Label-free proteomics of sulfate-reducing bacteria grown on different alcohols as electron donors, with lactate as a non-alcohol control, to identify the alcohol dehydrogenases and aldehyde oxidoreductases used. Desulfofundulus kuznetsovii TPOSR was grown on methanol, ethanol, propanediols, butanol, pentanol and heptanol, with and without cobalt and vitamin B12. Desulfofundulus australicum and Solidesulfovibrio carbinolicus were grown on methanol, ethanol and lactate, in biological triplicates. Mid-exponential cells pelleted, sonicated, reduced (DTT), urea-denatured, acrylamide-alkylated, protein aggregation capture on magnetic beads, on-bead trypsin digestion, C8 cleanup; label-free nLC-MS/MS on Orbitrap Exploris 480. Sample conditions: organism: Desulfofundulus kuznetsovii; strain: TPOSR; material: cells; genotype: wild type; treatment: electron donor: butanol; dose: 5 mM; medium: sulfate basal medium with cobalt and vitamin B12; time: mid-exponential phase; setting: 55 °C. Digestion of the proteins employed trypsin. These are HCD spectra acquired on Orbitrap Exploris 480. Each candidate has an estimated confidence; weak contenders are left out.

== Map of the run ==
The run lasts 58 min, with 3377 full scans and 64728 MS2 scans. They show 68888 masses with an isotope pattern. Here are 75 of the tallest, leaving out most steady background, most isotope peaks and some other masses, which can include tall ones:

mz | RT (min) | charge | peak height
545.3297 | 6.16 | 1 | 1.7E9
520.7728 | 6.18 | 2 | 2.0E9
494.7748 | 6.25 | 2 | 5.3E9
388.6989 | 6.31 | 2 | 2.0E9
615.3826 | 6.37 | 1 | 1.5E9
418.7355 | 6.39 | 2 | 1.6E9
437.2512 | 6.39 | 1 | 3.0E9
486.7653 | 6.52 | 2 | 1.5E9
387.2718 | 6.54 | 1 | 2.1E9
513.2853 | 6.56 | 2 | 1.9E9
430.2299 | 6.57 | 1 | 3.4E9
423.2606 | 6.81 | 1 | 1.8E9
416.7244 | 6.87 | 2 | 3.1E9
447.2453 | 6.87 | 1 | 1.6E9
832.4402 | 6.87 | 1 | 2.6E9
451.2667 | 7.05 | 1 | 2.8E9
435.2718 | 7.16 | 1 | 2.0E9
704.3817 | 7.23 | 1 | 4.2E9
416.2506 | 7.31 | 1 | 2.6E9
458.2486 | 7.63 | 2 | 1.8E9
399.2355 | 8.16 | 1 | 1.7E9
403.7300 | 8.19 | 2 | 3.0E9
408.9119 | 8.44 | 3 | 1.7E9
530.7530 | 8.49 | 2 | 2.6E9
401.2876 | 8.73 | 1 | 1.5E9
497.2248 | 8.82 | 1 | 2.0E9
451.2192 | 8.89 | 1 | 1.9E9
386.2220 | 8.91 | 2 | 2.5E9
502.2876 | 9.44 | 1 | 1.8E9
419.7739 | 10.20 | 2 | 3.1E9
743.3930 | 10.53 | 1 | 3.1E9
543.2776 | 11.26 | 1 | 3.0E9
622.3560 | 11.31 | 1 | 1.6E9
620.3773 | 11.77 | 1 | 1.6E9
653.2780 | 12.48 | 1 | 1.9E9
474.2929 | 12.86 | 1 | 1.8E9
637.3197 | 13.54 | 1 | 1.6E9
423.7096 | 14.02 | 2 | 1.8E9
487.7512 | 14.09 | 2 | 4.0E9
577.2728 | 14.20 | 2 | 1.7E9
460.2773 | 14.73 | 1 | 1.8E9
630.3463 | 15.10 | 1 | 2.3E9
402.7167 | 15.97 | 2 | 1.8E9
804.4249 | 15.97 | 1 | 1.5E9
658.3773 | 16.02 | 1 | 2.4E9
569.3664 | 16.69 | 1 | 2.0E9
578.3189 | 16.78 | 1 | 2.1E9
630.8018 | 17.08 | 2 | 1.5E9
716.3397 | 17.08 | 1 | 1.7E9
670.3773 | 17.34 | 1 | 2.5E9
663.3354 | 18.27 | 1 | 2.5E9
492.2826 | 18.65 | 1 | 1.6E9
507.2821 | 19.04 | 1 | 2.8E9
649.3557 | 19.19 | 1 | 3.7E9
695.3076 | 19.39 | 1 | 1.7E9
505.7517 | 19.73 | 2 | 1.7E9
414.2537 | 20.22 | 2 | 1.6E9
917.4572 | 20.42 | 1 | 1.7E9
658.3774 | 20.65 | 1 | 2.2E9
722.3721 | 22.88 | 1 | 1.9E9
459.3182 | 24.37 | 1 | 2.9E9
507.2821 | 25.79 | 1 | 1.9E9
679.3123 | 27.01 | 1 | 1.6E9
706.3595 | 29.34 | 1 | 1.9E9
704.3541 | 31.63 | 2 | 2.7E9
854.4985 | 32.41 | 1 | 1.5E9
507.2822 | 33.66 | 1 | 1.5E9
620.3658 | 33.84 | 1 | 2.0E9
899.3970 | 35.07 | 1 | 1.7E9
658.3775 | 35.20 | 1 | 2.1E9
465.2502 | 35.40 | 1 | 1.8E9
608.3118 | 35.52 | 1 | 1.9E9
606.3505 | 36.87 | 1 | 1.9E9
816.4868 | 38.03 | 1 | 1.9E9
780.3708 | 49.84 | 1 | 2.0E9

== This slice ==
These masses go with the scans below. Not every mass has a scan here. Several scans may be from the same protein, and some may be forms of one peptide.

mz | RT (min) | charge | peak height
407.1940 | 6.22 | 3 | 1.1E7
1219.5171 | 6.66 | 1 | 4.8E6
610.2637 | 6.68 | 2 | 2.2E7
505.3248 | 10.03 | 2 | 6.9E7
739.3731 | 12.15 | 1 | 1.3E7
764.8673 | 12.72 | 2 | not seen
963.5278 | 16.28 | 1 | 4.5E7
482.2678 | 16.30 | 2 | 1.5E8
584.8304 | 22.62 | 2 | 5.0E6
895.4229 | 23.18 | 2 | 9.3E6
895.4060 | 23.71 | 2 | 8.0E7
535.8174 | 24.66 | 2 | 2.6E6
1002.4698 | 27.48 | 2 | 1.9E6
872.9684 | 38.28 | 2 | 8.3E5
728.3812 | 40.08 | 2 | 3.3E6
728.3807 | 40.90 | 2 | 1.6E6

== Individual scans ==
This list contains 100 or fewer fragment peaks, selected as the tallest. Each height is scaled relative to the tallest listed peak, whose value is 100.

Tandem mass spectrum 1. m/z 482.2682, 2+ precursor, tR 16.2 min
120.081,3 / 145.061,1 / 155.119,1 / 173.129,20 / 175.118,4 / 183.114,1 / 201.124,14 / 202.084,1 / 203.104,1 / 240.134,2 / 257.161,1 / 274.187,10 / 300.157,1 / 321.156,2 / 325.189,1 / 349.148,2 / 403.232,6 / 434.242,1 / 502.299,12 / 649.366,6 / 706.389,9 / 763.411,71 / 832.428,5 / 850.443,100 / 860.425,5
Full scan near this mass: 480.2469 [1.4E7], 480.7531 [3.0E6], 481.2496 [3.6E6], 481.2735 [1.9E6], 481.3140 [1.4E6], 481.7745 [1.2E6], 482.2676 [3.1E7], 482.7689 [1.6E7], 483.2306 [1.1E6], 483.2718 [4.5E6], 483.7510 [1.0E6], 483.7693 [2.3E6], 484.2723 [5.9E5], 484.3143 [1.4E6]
Suggested sequence: ISGGFVEVR
Estimated confidence: 99%
Not ruled out: none close
From: ATP synthase epsilon chain (atpC, A0A1M6HP96, Desulfofundulus thermosubterraneus)
Labelled peaks: 175.118 (y1); 274.187 (y2); 403.232 (y3); 502.299 (y4); 649.366 (y5); 325.189 (y5²⁺); 706.389 (y6); 763.411 (y7); 850.443 (y8); 201.124 (b2); 257.161 (y2-NH3); 832.428 (y8-H2O); 183.114 (b2-H2O); 240.134 (b3-H2O); 173.129 (a2); 145.061 (internal SG); 202.084 (internal SGG); 349.148 (internal SGGF); 120.081 (imm(F))

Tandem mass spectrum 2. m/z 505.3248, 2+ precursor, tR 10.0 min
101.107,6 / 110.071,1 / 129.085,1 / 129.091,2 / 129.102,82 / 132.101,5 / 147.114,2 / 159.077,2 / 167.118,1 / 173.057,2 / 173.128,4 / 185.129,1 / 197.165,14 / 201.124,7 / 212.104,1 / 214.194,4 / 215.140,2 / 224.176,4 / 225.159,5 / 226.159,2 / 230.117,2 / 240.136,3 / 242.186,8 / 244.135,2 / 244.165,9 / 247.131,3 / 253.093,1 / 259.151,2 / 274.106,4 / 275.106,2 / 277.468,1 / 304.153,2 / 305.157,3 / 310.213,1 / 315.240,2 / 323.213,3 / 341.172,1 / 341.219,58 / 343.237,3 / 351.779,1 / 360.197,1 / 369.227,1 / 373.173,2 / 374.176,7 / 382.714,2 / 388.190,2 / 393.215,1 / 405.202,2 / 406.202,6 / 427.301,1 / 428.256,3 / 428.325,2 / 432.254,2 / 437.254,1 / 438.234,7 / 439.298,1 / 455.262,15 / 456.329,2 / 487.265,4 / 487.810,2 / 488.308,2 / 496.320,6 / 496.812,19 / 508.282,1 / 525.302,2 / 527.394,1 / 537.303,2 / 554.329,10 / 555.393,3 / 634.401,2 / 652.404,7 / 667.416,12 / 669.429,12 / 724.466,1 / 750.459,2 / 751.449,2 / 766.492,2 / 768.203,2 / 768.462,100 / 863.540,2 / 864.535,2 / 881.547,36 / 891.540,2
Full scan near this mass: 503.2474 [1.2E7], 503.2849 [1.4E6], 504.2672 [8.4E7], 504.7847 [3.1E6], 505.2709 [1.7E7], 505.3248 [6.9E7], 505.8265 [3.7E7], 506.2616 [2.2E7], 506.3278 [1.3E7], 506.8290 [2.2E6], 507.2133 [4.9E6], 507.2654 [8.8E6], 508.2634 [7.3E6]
Suggested sequence: KLLASGVPPK
Estimated confidence: 80%
Not ruled out: none close
From: DNA invertase (C3Y92_20130, A0A4P6HQJ4, Solidesulfovibrio carbinolicus), if the peptide is right
Labelled peaks: 147.114 (y1); 244.165 (y2); 341.219 (y3); 768.462 (y8); 881.547 (y9); 242.186 (b2); 669.429 (b7); 863.540 (b9); 129.102 (y1-H2O); 224.176 (b2-H2O); 225.159 (b2-NH3); 652.404 (b7-NH3); 101.107 (a1); 214.194 (a2); 496.320 (precursor-H2O²⁺); 496.812 (precursor-NH3²⁺); 159.077 (internal AS); 185.129 (internal LA)

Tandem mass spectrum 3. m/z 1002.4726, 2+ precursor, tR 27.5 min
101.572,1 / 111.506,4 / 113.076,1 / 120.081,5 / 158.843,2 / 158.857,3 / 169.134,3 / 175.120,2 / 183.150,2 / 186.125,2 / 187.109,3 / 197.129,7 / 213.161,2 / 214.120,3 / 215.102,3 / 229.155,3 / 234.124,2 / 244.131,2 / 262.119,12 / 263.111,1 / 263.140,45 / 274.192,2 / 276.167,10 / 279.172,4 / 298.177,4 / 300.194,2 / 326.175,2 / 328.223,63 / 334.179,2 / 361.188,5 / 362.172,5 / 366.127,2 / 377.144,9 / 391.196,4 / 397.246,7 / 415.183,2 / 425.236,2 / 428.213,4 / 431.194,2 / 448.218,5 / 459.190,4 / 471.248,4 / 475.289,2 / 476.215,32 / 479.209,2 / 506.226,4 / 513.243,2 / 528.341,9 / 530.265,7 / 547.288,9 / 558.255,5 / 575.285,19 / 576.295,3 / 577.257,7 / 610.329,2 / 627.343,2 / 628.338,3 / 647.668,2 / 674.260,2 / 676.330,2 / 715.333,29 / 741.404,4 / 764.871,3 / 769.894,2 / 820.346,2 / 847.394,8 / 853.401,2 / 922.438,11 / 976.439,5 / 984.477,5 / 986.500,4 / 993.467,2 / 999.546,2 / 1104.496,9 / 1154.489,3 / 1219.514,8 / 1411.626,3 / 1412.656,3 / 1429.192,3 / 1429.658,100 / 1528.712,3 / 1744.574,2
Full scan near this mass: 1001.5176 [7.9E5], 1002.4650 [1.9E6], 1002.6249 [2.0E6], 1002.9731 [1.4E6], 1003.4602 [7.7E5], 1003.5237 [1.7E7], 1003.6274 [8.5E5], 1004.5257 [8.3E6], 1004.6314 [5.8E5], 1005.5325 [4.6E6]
Suggested sequence: VDFNVPLDQEGNVADDTR
Estimated confidence: 99%
Not ruled out: none close
From: Phosphoglycerate kinase (pgk, A0A1M6C497, Desulfofundulus thermosubterraneus)
Labelled peaks: 175.120 (y1); 276.167 (y2); 391.196 (y3); 506.226 (y4); 577.257 (y5); 676.330 (y6); 847.394 (y8); 976.439 (y9); 1104.496 (y10); 1219.514 (y11); 1429.658 (y13); 715.333 (y13²⁺); 1528.712 (y14); 764.871 (y14²⁺); 215.102 (b2); 362.172 (b3); 476.215 (b4); 575.285 (b5); 459.190 (b4-NH3); 558.255 (b5-NH3); 187.109 (a2); 334.179 (a3); 448.218 (a4); 547.288 (a5); 993.467 (precursor-H2O²⁺); 169.134 (internal VP-CO); 186.125 (internal NV-CO); 197.129 (internal VP); 214.120 (internal NV); 234.124 (internal FN-CO); 262.119 (internal FN); 326.175 (internal PLD); 361.188 (internal FNV); 377.144 (internal DFN); 120.081 (imm(F))

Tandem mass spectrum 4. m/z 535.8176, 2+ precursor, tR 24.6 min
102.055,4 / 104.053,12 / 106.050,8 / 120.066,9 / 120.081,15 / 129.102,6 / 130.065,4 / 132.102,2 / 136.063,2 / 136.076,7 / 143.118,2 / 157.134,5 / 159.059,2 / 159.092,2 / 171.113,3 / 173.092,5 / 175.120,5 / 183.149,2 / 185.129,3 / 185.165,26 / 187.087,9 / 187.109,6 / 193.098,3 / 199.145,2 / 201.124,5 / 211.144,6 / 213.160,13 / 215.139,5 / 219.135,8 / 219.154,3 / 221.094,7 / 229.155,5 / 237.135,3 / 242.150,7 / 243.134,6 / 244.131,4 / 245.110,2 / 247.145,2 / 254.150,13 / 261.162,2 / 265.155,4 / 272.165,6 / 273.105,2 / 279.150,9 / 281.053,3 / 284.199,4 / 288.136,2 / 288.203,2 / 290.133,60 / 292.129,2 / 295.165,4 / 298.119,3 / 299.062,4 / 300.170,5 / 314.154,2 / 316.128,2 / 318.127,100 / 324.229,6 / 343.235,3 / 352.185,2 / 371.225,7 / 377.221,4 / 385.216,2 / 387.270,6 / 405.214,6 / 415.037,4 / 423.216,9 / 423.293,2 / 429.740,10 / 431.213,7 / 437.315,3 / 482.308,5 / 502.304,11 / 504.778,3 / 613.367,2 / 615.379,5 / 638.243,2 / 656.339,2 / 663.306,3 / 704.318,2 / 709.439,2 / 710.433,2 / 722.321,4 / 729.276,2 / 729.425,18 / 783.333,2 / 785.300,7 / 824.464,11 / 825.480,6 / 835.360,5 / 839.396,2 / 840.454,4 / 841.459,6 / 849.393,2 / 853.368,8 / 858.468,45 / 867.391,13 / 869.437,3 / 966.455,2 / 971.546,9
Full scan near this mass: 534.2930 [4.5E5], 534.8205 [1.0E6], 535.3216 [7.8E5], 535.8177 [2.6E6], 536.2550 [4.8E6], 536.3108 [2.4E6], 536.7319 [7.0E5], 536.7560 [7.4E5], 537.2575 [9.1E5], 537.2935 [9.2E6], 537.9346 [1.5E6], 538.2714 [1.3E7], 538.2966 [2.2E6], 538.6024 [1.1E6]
Suggested sequence: VLENIDVLR
Estimated confidence: 99%
Not ruled out: none close
From: Cell shape-determining protein MreB (mreB, A0A1M6FJQ7, Desulfofundulus thermosubterraneus)
Labelled peaks: 175.120 (y1); 288.203 (y2); 387.270 (y3); 502.304 (y4); 615.379 (y5); 729.425 (y6); 858.468 (y7); 429.740 (y7²⁺); 971.546 (y8); 213.160 (b2); 840.454 (y7-H2O); 185.165 (a2); 102.055 (imm(E))

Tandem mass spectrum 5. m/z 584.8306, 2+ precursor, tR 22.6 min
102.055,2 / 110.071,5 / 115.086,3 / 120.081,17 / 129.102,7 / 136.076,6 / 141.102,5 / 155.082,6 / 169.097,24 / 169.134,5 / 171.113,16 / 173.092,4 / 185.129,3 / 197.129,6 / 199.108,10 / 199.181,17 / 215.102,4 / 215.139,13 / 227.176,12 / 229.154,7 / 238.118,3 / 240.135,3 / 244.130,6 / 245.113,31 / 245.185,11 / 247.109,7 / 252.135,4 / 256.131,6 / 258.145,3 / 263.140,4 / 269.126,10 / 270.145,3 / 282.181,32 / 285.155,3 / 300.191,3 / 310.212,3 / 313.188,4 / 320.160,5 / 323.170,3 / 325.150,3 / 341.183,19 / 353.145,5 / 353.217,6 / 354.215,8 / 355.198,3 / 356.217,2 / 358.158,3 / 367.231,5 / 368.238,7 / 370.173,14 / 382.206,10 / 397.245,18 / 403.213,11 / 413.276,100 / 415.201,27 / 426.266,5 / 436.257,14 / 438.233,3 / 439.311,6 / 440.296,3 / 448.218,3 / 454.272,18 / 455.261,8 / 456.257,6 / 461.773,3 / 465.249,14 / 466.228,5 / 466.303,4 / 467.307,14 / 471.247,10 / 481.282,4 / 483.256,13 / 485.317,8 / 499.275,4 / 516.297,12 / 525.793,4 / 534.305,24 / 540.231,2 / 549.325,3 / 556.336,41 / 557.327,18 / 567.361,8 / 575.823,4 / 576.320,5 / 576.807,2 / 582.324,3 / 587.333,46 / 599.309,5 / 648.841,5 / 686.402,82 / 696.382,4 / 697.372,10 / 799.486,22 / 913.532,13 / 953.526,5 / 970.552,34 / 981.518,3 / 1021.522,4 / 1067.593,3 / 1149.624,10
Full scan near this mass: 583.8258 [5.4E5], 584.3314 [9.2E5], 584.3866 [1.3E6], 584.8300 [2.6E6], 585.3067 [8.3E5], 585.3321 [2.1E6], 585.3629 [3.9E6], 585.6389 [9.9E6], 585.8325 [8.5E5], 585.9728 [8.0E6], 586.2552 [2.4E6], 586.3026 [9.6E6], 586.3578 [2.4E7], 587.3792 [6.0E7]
Suggested sequence: TPGNIVAIRPM
Estimated confidence: 99%
Not ruled out: none close
From: Cell shape-determining protein MreB (mreB, A0A1M6FJQ7, Desulfofundulus thermosubterraneus)
Labelled peaks: 247.109 (y2); 403.213 (y3); 516.297 (y4); 587.333 (y5); 686.402 (y6); 799.486 (y7); 913.532 (y8); 970.552 (y9); 1067.593 (y10); 534.305 (y10²⁺); 199.108 (b2); 256.131 (b3); 370.173 (b4); 483.256 (b5); 582.324 (b6); 461.773 (b9²⁺); 499.275 (y4-NH3); 953.526 (y9-NH3); 525.793 (y10-NH3²⁺); 238.118 (b3-H2O); 353.145 (b4-NH3); 465.249 (b5-H2O); 466.228 (b5-NH3); 171.113 (a2); 455.261 (a5); 575.823 (precursor-H2O²⁺); 576.320 (precursor-NH3²⁺); 269.126 (internal PGN); 285.155 (internal GNI); 382.206 (internal PGNI); 440.296 (internal VAIR)

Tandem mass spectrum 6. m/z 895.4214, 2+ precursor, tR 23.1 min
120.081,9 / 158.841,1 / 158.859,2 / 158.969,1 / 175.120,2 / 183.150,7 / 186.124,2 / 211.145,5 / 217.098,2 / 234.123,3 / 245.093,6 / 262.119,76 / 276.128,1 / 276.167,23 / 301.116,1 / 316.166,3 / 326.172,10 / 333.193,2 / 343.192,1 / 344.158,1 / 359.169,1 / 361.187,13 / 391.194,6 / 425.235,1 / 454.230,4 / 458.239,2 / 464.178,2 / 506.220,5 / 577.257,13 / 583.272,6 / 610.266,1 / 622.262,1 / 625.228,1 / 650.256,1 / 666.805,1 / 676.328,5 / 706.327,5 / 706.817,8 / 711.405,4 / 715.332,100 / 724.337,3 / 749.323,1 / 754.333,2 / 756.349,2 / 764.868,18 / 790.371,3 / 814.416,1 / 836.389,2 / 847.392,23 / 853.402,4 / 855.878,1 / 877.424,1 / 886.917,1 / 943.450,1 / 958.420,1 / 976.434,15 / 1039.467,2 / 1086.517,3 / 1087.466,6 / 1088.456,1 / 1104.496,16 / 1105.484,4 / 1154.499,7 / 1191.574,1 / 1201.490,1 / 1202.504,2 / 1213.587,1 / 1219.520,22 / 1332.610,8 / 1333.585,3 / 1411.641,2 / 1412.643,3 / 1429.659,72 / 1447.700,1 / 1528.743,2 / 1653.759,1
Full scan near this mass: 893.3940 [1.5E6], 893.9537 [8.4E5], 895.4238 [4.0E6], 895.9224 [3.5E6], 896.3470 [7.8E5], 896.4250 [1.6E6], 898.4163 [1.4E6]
Compared with scan 3, this peptide measures about 214.10 Da lighter. Shared peaks include that scan's y6, y8, y9, y10, y11, y13, y13²⁺ and y14²⁺. Moved by the same mass: that scan's b4 to 262.119 (b2 here), b5 to 361.187 (b3 here).
Suggested sequence: FNVPLDQEGNVADDTR
Estimated confidence: 99%
Not ruled out: none close
From: Phosphoglycerate kinase (pgk, A0A1M6C497, Desulfofundulus thermosubterraneus)
Labelled peaks: 175.120 (y1); 276.167 (y2); 391.194 (y3); 506.220 (y4); 577.257 (y5); 676.328 (y6); 790.371 (y7); 847.392 (y8); 976.434 (y9); 1104.496 (y10); 1219.520 (y11); 610.266 (y11²⁺); 1332.610 (y12); 666.805 (y12²⁺); 1429.659 (y13); 715.332 (y13²⁺); 764.868 (y14²⁺); 262.119 (b2); 361.187 (b3); 458.239 (b4); 814.416 (b7); 943.450 (b8); 1213.587 (b11); 958.420 (y9-H2O); 1087.466 (y10-NH3); 1202.504 (y11-NH3); 1411.641 (y13-H2O); 1412.643 (y13-NH3); 706.327 (y13-H2O²⁺); 706.817 (y13-NH3²⁺); 756.349 (y14-NH3²⁺); 245.093 (b2-NH3); 344.158 (b3-NH3); 234.123 (a2); 333.193 (a3); 886.917 (precursor-NH3²⁺); 183.150 (internal PL-CO); 211.145 (internal PL); 301.116 (internal EGN); 326.172 (internal PLD); 454.230 (internal PLDQ); 583.272 (internal PLDQE); 120.081 (imm(F))

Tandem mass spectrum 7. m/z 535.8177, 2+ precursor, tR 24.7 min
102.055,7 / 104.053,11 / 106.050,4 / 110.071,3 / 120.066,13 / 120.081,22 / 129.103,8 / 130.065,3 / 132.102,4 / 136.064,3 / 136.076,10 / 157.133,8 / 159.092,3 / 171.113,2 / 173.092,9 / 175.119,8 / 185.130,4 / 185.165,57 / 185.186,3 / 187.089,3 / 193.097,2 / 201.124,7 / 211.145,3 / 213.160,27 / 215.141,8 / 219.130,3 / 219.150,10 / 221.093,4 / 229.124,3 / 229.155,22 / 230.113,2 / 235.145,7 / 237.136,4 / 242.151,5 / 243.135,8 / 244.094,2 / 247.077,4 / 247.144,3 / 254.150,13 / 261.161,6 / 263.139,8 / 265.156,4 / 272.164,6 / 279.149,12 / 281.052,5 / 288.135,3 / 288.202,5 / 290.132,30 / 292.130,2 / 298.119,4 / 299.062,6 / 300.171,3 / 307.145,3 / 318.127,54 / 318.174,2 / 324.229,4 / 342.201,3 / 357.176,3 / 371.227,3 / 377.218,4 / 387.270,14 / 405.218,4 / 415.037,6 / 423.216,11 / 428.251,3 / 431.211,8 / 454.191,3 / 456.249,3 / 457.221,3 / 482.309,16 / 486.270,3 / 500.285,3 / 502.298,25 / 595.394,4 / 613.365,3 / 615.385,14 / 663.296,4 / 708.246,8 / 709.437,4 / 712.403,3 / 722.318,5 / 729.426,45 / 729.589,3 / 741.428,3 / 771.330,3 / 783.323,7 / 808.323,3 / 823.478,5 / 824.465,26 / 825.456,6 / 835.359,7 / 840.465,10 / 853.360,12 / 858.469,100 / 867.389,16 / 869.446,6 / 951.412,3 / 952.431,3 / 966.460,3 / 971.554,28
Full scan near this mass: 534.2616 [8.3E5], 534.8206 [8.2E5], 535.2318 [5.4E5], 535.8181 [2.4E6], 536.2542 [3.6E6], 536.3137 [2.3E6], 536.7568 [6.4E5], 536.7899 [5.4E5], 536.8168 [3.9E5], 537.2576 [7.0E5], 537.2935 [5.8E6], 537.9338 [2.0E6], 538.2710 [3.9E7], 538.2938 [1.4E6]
Same precursor as scan 4 and at about the same time. The peaks in common include scan 4's y1, y2, y3, y4, y5, y6, y7 and y8.
Suggested sequence: VLENIDVLR
Estimated confidence: 99%
Not ruled out: none close
From: Cell shape-determining protein MreB (mreB, A0A1M6FJQ7, Desulfofundulus thermosubterraneus)
Labelled peaks: 175.119 (y1); 288.202 (y2); 387.270 (y3); 502.298 (y4); 615.385 (y5); 729.426 (y6); 858.469 (y7); 971.554 (y8); 213.160 (b2); 342.201 (b3); 456.249 (b4); 712.403 (y6-NH3); 840.465 (y7-H2O); 185.165 (a2); 428.251 (a4); 357.176 (internal LEN); 102.055 (imm(E))

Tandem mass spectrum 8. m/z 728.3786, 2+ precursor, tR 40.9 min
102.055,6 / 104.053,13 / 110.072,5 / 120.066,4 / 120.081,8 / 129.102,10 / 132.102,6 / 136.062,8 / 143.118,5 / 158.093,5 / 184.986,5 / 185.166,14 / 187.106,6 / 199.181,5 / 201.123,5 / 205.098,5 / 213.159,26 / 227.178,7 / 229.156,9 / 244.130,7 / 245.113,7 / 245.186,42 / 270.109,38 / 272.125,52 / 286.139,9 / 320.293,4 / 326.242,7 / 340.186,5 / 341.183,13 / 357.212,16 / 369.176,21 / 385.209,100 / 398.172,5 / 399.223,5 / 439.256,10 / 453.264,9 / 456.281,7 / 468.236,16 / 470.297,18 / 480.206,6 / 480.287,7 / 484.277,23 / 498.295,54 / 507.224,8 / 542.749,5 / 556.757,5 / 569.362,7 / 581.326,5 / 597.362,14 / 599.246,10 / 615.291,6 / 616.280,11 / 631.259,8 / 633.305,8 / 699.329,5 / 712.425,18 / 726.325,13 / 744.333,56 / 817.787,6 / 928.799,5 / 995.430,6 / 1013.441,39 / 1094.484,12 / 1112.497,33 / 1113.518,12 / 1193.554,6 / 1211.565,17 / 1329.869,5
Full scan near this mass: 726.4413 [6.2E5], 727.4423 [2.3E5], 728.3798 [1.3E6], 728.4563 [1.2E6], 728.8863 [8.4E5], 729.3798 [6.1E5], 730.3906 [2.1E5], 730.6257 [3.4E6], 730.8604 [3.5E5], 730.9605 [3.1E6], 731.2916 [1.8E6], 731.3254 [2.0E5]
Suggested sequence: QAIDGMQPGDVVLL
Estimated confidence: 90%
Not ruled out: none close
From: Phosphoglycerate kinase (pgk, A0A1M6C497, Desulfofundulus thermosubterraneus)
Labelled peaks: 132.102 (y1); 245.186 (y2); 712.425 (y7); 616.280 (b6); 744.333 (b7); 1013.441 (b10); 1112.497 (b11); 1211.565 (b12); 227.178 (y2-H2O); 326.242 (y3-H2O); 597.362 (y6-H2O); 599.246 (b6-NH3); 726.325 (b7-H2O); 995.430 (b10-H2O); 1094.484 (b11-H2O); 1193.554 (b12-H2O); 270.109 (internal PGD); 272.125 (internal GDV); 286.139 (internal IDG); 369.176 (internal PGDV); 581.326 (internal PGDVVL); 104.053 (imm(M))

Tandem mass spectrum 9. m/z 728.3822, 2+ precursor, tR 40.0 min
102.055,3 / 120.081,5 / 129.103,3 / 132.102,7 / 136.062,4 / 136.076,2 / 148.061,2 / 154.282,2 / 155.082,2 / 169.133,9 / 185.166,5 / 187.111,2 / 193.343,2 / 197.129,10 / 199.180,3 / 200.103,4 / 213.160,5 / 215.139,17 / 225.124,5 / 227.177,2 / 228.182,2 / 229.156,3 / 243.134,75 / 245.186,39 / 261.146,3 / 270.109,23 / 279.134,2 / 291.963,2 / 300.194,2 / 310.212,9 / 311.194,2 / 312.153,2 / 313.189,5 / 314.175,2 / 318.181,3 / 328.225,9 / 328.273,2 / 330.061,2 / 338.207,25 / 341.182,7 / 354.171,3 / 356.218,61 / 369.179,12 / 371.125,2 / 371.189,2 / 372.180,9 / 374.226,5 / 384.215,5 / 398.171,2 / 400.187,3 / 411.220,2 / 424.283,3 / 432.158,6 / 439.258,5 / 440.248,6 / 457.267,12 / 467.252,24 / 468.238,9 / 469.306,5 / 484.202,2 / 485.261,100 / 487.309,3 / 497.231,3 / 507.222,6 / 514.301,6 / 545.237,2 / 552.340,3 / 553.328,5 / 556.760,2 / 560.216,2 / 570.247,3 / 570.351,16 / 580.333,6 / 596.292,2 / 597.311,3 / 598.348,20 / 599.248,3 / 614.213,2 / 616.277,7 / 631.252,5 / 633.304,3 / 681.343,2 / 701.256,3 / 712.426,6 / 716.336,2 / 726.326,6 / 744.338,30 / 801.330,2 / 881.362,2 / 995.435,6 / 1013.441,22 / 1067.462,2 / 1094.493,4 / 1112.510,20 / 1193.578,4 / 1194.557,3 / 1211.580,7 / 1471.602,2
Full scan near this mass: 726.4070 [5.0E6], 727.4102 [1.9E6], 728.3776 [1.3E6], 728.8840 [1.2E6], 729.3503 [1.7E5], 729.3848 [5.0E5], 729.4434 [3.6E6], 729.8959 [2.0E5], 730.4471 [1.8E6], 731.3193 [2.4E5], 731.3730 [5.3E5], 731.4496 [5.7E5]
Same precursor as scan 8. The peaks in common include that scan's b6, b7, b10, b11, b12, y1, y2 and y7.
Suggested sequence: QAIDGMQPGDVVLL
Estimated confidence: 99%
Not ruled out: none close
From: Phosphoglycerate kinase (pgk, A0A1M6C497, Desulfofundulus thermosubterraneus)
Labelled peaks: 132.102 (y1); 245.186 (y2); 712.426 (y7); 200.103 (b2); 313.189 (b3); 616.277 (b6); 744.338 (b7); 1013.441 (b10); 1112.510 (b11); 1211.580 (b12); 227.177 (y2-H2O); 599.248 (b6-NH3); 726.326 (b7-H2O); 995.435 (b10-H2O); 1094.493 (b11-H2O); 1193.578 (b12-H2O); 1194.557 (b12-NH3); 270.109 (internal PGD); 314.175 (internal DVV); 369.179 (internal PGDV); 398.171 (internal QPGD); 432.158 (internal DGMQ)

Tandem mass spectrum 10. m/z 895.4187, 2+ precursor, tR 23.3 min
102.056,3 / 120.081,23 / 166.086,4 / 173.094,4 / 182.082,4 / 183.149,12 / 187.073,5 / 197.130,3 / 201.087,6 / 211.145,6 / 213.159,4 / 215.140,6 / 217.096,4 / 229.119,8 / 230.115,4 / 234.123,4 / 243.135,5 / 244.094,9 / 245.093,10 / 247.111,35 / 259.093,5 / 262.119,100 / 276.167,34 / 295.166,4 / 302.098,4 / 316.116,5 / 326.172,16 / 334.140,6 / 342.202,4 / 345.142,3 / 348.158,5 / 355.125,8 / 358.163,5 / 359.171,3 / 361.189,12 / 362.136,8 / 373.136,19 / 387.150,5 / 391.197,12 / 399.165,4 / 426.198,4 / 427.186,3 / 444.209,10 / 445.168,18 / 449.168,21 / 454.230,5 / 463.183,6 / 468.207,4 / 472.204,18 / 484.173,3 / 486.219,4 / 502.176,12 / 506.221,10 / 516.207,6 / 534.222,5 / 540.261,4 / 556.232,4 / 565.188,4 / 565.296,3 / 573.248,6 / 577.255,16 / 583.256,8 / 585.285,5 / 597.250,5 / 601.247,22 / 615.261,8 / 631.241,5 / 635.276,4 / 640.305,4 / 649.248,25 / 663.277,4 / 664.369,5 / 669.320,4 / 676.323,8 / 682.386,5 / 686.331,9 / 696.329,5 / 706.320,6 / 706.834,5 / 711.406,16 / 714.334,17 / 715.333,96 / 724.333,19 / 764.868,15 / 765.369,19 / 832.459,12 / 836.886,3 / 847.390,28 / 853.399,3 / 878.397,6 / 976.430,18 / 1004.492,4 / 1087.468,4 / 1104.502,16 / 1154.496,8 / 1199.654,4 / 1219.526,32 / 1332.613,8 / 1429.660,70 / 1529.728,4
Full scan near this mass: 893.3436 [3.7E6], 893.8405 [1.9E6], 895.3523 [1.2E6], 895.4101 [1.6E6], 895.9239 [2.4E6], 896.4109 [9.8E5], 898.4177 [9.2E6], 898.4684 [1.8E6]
The same precursor as scan 6 and at about the same time. Recurring here: scan 6's y8, y9, y10, y11, y12, y13, y13²⁺ and y14²⁺.
Suggested sequence: FNVPLDQEGNVADDTR
Estimated confidence: 99%
Not ruled out: none close
From: Phosphoglycerate kinase (pgk, A0A1M6C497, Desulfofundulus thermosubterraneus)
Labelled peaks: 276.167 (y2); 391.197 (y3); 506.221 (y4); 577.255 (y5); 676.323 (y6); 847.390 (y8); 976.430 (y9); 1104.502 (y10); 1219.526 (y11); 1332.613 (y12); 1429.660 (y13); 715.333 (y13²⁺); 764.868 (y14²⁺); 262.119 (b2); 361.189 (b3); 1087.468 (y10-NH3); 601.247 (y11-H2O²⁺); 706.320 (y13-H2O²⁺); 245.093 (b2-NH3); 669.320 (b6-NH3); 234.123 (a2); 183.149 (internal PL-CO); 187.073 (internal EG); 197.130 (internal VP); 211.145 (internal PL); 229.119 (internal LD); 244.094 (internal DQ); 302.098 (internal ADD); 326.172 (internal PLD); 355.125 (internal DQE-H2O); 373.136 (internal DQE); 454.230 (internal PLDQ); 486.219 (internal LDQE); 102.056 (imm(E)); 120.081 (imm(F)); 765.369 (y14²⁺ iso1)

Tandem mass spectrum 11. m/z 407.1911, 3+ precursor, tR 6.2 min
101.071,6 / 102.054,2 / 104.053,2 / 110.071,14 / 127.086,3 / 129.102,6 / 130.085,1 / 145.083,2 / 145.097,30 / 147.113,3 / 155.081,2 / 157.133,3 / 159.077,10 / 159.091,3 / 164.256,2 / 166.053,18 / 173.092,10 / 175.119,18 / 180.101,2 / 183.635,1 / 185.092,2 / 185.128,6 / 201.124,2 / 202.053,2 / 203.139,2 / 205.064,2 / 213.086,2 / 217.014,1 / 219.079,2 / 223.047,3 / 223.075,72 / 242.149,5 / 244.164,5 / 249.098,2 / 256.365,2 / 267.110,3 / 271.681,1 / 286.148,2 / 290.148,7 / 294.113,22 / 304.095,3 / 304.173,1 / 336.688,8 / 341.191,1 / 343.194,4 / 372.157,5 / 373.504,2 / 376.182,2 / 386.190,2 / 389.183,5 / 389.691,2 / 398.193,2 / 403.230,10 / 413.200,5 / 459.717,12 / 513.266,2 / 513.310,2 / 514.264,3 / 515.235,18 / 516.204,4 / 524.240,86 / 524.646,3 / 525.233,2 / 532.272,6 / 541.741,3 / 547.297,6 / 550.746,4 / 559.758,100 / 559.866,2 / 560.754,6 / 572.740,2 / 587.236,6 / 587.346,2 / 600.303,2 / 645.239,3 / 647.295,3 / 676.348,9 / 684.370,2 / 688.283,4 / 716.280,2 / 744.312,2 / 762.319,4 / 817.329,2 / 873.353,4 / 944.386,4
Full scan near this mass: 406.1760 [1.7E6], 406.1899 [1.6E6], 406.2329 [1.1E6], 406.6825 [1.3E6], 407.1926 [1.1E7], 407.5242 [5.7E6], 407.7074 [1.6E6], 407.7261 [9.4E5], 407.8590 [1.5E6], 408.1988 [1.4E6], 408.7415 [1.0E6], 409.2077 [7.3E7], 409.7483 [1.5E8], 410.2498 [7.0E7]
Suggested sequence: TAERDN[Deamidated]EIDR
Estimated confidence: 99%
Not ruled out: none close
From: ATP synthase epsilon chain (atpC, A0A1M6HP96, Desulfofundulus thermosubterraneus)
Labelled peaks: 175.119 (y1); 290.148 (y2); 403.230 (y3); 532.272 (y4); 647.295 (y5); 762.319 (y6); 459.717 (y7²⁺); 524.240 (y8²⁺); 559.758 (y9²⁺); 373.504 (y9³⁺); 173.092 (b2); 688.283 (b6); 817.329 (b7); 514.264 (y4-H2O); 744.312 (y6-H2O); 515.235 (y8-H2O²⁺); 550.746 (y9-H2O²⁺); 155.081 (b2-H2O); 145.097 (a2); 286.148 (internal ER); 516.204 (internal ERDN[Deamidated]); 102.054 (imm(E))

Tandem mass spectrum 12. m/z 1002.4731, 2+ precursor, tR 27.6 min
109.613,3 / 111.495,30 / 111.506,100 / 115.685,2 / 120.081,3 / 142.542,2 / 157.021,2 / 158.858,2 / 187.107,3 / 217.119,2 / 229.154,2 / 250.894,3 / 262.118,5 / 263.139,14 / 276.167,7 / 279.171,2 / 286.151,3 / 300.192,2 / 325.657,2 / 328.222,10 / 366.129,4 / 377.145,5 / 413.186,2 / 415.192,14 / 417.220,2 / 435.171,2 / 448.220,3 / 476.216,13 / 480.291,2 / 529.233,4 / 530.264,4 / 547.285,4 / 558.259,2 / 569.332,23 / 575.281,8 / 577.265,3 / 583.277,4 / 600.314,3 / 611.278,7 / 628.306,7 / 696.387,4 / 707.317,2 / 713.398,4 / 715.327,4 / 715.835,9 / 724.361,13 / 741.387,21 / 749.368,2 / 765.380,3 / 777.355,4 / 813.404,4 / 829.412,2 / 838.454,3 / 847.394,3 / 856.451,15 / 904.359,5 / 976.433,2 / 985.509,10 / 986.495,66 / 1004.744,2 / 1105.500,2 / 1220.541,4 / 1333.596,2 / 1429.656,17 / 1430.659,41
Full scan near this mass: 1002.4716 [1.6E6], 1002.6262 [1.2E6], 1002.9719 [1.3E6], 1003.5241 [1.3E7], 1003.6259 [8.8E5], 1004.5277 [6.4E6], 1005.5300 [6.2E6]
The same precursor as scan 3 and at about the same time. The peaks in common include scan 3's b4, b5, y2, y5, y8, y9, y13 and y13²⁺.
Suggested sequence: VDFNVPLDQEGNVADDTR
Estimated confidence: 90%
Not ruled out: none close
From: Phosphoglycerate kinase (pgk, A0A1M6C497, Desulfofundulus thermosubterraneus)
Labelled peaks: 276.167 (y2); 577.265 (y5); 847.394 (y8); 976.433 (y9); 1429.656 (y13); 715.327 (y13²⁺); 476.216 (b4); 575.281 (b5); 558.259 (b5-NH3); 187.107 (a2); 448.220 (a4); 547.285 (a5); 120.081 (imm(F))

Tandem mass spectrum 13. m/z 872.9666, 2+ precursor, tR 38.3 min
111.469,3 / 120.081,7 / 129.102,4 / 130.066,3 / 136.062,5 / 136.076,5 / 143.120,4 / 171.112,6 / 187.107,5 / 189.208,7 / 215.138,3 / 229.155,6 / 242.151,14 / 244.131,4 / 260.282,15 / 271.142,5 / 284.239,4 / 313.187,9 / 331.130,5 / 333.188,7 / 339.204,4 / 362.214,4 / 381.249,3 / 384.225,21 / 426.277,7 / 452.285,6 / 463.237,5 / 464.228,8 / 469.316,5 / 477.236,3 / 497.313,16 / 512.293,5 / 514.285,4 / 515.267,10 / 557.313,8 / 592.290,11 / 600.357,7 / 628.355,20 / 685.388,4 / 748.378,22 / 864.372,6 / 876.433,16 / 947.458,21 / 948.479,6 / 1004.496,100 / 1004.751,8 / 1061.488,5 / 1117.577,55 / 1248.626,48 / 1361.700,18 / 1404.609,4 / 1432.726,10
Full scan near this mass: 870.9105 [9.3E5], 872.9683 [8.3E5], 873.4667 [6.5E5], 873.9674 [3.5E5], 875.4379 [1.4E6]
Suggested sequence: GLAAALMLGAQGVQMGTR
Estimated confidence: 99%
Not ruled out: none close
From: Probable nitronate monooxygenase (SAMN02745219_01236, A0A1M6EL38, Desulfofundulus thermosubterraneus)
Labelled peaks: 333.188 (y3); 464.228 (y4); 592.290 (y5); 748.378 (y7); 876.433 (y8); 947.458 (y9); 1004.496 (y10); 1117.577 (y11); 1248.626 (y12); 1361.700 (y13); 1432.726 (y14); 171.112 (b2); 242.151 (b3); 313.187 (b4); 384.225 (b5); 497.313 (b6); 628.355 (b7); 143.120 (a2); 469.316 (a6); 600.357 (a7)

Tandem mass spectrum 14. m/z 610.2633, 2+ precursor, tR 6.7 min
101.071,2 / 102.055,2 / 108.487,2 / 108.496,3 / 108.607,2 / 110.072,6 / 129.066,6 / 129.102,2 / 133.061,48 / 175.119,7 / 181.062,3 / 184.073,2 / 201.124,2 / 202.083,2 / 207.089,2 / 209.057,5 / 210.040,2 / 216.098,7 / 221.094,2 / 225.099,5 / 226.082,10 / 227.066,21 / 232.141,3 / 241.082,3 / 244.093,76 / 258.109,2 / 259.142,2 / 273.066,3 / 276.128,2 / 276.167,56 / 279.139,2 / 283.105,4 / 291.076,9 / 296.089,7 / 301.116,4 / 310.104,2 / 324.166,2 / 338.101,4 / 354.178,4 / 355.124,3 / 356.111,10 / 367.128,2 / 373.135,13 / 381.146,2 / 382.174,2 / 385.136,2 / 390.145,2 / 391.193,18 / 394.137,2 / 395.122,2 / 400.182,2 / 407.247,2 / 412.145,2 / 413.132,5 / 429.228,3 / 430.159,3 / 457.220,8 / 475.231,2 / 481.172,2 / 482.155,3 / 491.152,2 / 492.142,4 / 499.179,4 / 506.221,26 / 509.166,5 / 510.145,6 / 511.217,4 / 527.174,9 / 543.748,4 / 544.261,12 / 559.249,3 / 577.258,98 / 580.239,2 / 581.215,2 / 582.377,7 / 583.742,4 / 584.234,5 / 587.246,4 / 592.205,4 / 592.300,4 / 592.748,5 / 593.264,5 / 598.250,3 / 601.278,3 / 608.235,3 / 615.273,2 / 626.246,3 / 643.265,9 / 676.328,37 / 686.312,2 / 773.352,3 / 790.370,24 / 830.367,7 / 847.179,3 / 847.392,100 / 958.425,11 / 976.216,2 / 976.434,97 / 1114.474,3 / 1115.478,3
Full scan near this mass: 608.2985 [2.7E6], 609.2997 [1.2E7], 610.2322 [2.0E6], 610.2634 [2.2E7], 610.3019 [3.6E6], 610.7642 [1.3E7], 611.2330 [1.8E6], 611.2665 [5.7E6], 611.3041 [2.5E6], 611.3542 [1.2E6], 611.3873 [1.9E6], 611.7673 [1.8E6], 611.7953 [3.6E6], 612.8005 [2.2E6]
Relative to scan 10, this peptide measures about 570.31 Da lighter. Recurring here: that scan's y2, y3, y4, y5, y6, y8 and y9.
Suggested sequence: DQEGNVADDTR
Estimated confidence: 99%
Not ruled out: none close
From: Phosphoglycerate kinase (pgk, A0A1M6C497, Desulfofundulus thermosubterraneus)
Labelled peaks: 175.119 (y1); 276.167 (y2); 391.193 (y3); 506.221 (y4); 577.258 (y5); 676.328 (y6); 790.370 (y7); 847.392 (y8); 976.434 (y9); 244.093 (b2); 373.135 (b3); 430.159 (b4); 643.265 (b6); 259.142 (y2-NH3); 559.249 (y5-H2O); 830.367 (y8-NH3); 958.425 (y9-H2O); 543.748 (y10-H2O²⁺); 226.082 (b2-H2O); 227.066 (b2-NH3); 355.124 (b3-H2O); 356.111 (b3-NH3); 412.145 (b4-H2O); 413.132 (b4-NH3); 527.174 (b5-NH3); 626.246 (b6-NH3); 216.098 (a2); 615.273 (a6); 258.109 (internal QE); 283.105 (internal EGN-H2O); 301.116 (internal EGN); 400.182 (internal EGNV); 101.071 (imm(Q)); 102.055 (imm(E))

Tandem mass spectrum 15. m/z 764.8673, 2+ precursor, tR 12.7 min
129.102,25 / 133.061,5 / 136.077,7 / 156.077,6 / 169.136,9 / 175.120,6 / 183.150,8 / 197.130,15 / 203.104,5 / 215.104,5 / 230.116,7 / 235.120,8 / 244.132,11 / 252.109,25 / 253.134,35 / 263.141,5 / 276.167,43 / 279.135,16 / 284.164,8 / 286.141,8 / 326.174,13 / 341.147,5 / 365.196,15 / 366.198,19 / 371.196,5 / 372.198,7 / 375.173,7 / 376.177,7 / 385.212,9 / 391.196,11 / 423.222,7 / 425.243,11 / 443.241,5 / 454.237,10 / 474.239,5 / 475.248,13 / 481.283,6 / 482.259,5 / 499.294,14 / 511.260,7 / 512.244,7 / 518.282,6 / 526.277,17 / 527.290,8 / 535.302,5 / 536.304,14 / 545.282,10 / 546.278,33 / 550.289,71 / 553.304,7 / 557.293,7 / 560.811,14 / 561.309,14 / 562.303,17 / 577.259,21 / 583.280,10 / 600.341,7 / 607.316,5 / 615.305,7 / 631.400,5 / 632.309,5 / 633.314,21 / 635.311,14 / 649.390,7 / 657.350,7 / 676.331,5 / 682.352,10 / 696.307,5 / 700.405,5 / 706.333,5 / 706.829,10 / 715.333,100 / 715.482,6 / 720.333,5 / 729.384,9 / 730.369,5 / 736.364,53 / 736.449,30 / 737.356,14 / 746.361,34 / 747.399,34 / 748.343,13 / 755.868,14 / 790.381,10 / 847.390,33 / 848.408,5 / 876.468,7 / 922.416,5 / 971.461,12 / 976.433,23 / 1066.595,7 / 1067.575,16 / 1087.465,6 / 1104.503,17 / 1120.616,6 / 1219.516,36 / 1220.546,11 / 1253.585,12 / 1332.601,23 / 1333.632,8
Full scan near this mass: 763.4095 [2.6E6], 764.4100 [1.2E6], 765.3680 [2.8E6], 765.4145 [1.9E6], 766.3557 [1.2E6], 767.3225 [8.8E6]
Relative to scan 10, the neutral mass is about 261.10 Da lighter. Recurring here: that scan's y5, y6, y8, y9, y10, y11, y12 and y13²⁺.
Suggested sequence: VPLDQEGNVADDTR
Estimated confidence: 99%
Not ruled out: none close
From: Phosphoglycerate kinase (pgk, A0A1M6C497, Desulfofundulus thermosubterraneus)
Labelled peaks: 175.120 (y1); 276.167 (y2); 391.196 (y3); 577.259 (y5); 676.331 (y6); 790.381 (y7); 847.390 (y8); 976.433 (y9); 1104.503 (y10); 1219.516 (y11); 1332.601 (y12); 715.333 (y13²⁺); 197.130 (b2); 425.243 (b4); 553.304 (b5); 682.352 (b6); 1253.585 (b12); 1087.465 (y10-NH3); 706.333 (y13-H2O²⁺); 706.829 (y13-NH3²⁺); 169.136 (a2); 755.868 (precursor-H2O²⁺); 286.141 (internal VAD); 326.174 (internal PLD); 583.280 (internal PLDQE)

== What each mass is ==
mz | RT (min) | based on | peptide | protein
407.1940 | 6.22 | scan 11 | TAERDN[Deamidated]EIDR | atpC
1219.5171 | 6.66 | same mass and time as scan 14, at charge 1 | DQEGNVADDTR | pgk
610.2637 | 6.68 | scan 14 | DQEGNVADDTR | pgk
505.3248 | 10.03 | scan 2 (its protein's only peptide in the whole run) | KLLASGVPPK (uncertain) | DNA invertase (A0A4P6HQJ4), if the peptide is right (rests on one peptide)
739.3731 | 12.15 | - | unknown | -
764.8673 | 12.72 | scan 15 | VPLDQEGNVADDTR | pgk
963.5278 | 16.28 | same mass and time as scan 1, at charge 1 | ISGGFVEVR | atpC
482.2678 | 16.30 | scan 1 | ISGGFVEVR | atpC
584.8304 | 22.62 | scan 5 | TPGNIVAIRPM | mreB
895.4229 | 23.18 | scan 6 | FNVPLDQEGNVADDTR | pgk
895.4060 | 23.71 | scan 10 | FNVPLDQEGNVADDTR | pgk
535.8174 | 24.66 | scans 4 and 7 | VLENIDVLR | mreB
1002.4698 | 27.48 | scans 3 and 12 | VDFNVPLDQEGNVADDTR | pgk
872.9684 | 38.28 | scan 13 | GLAAALMLGAQGVQMGTR | Probable nitronate monooxygenase (A0A1M6EL38)
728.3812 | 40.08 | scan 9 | QAIDGMQPGDVVLL | pgk
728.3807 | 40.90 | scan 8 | QAIDGMQPGDVVLL | pgk

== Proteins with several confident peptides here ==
- Scans 1 and 11: 2 peptides of ATP synthase epsilon chain (atpC, A0A1M6HP96, Desulfofundulus thermosubterraneus). These scans cover residues 65-73 and 83-92 of its 133 residues.
- Scans 3, 6, 8, 9, 10, 12, 14 and 15: 5 peptides of Phosphoglycerate kinase (pgk, A0A1M6C497, Desulfofundulus thermosubterraneus). These scans cover residues 19-36 and 101-114 of its 395 residues.
- Scans 4, 5 and 7: 2 peptides of Cell shape-determining protein MreB (mreB, A0A1M6FJQ7, Desulfofundulus thermosubterraneus). These scans cover residues 59-69 and 325-333 of its 343 residues.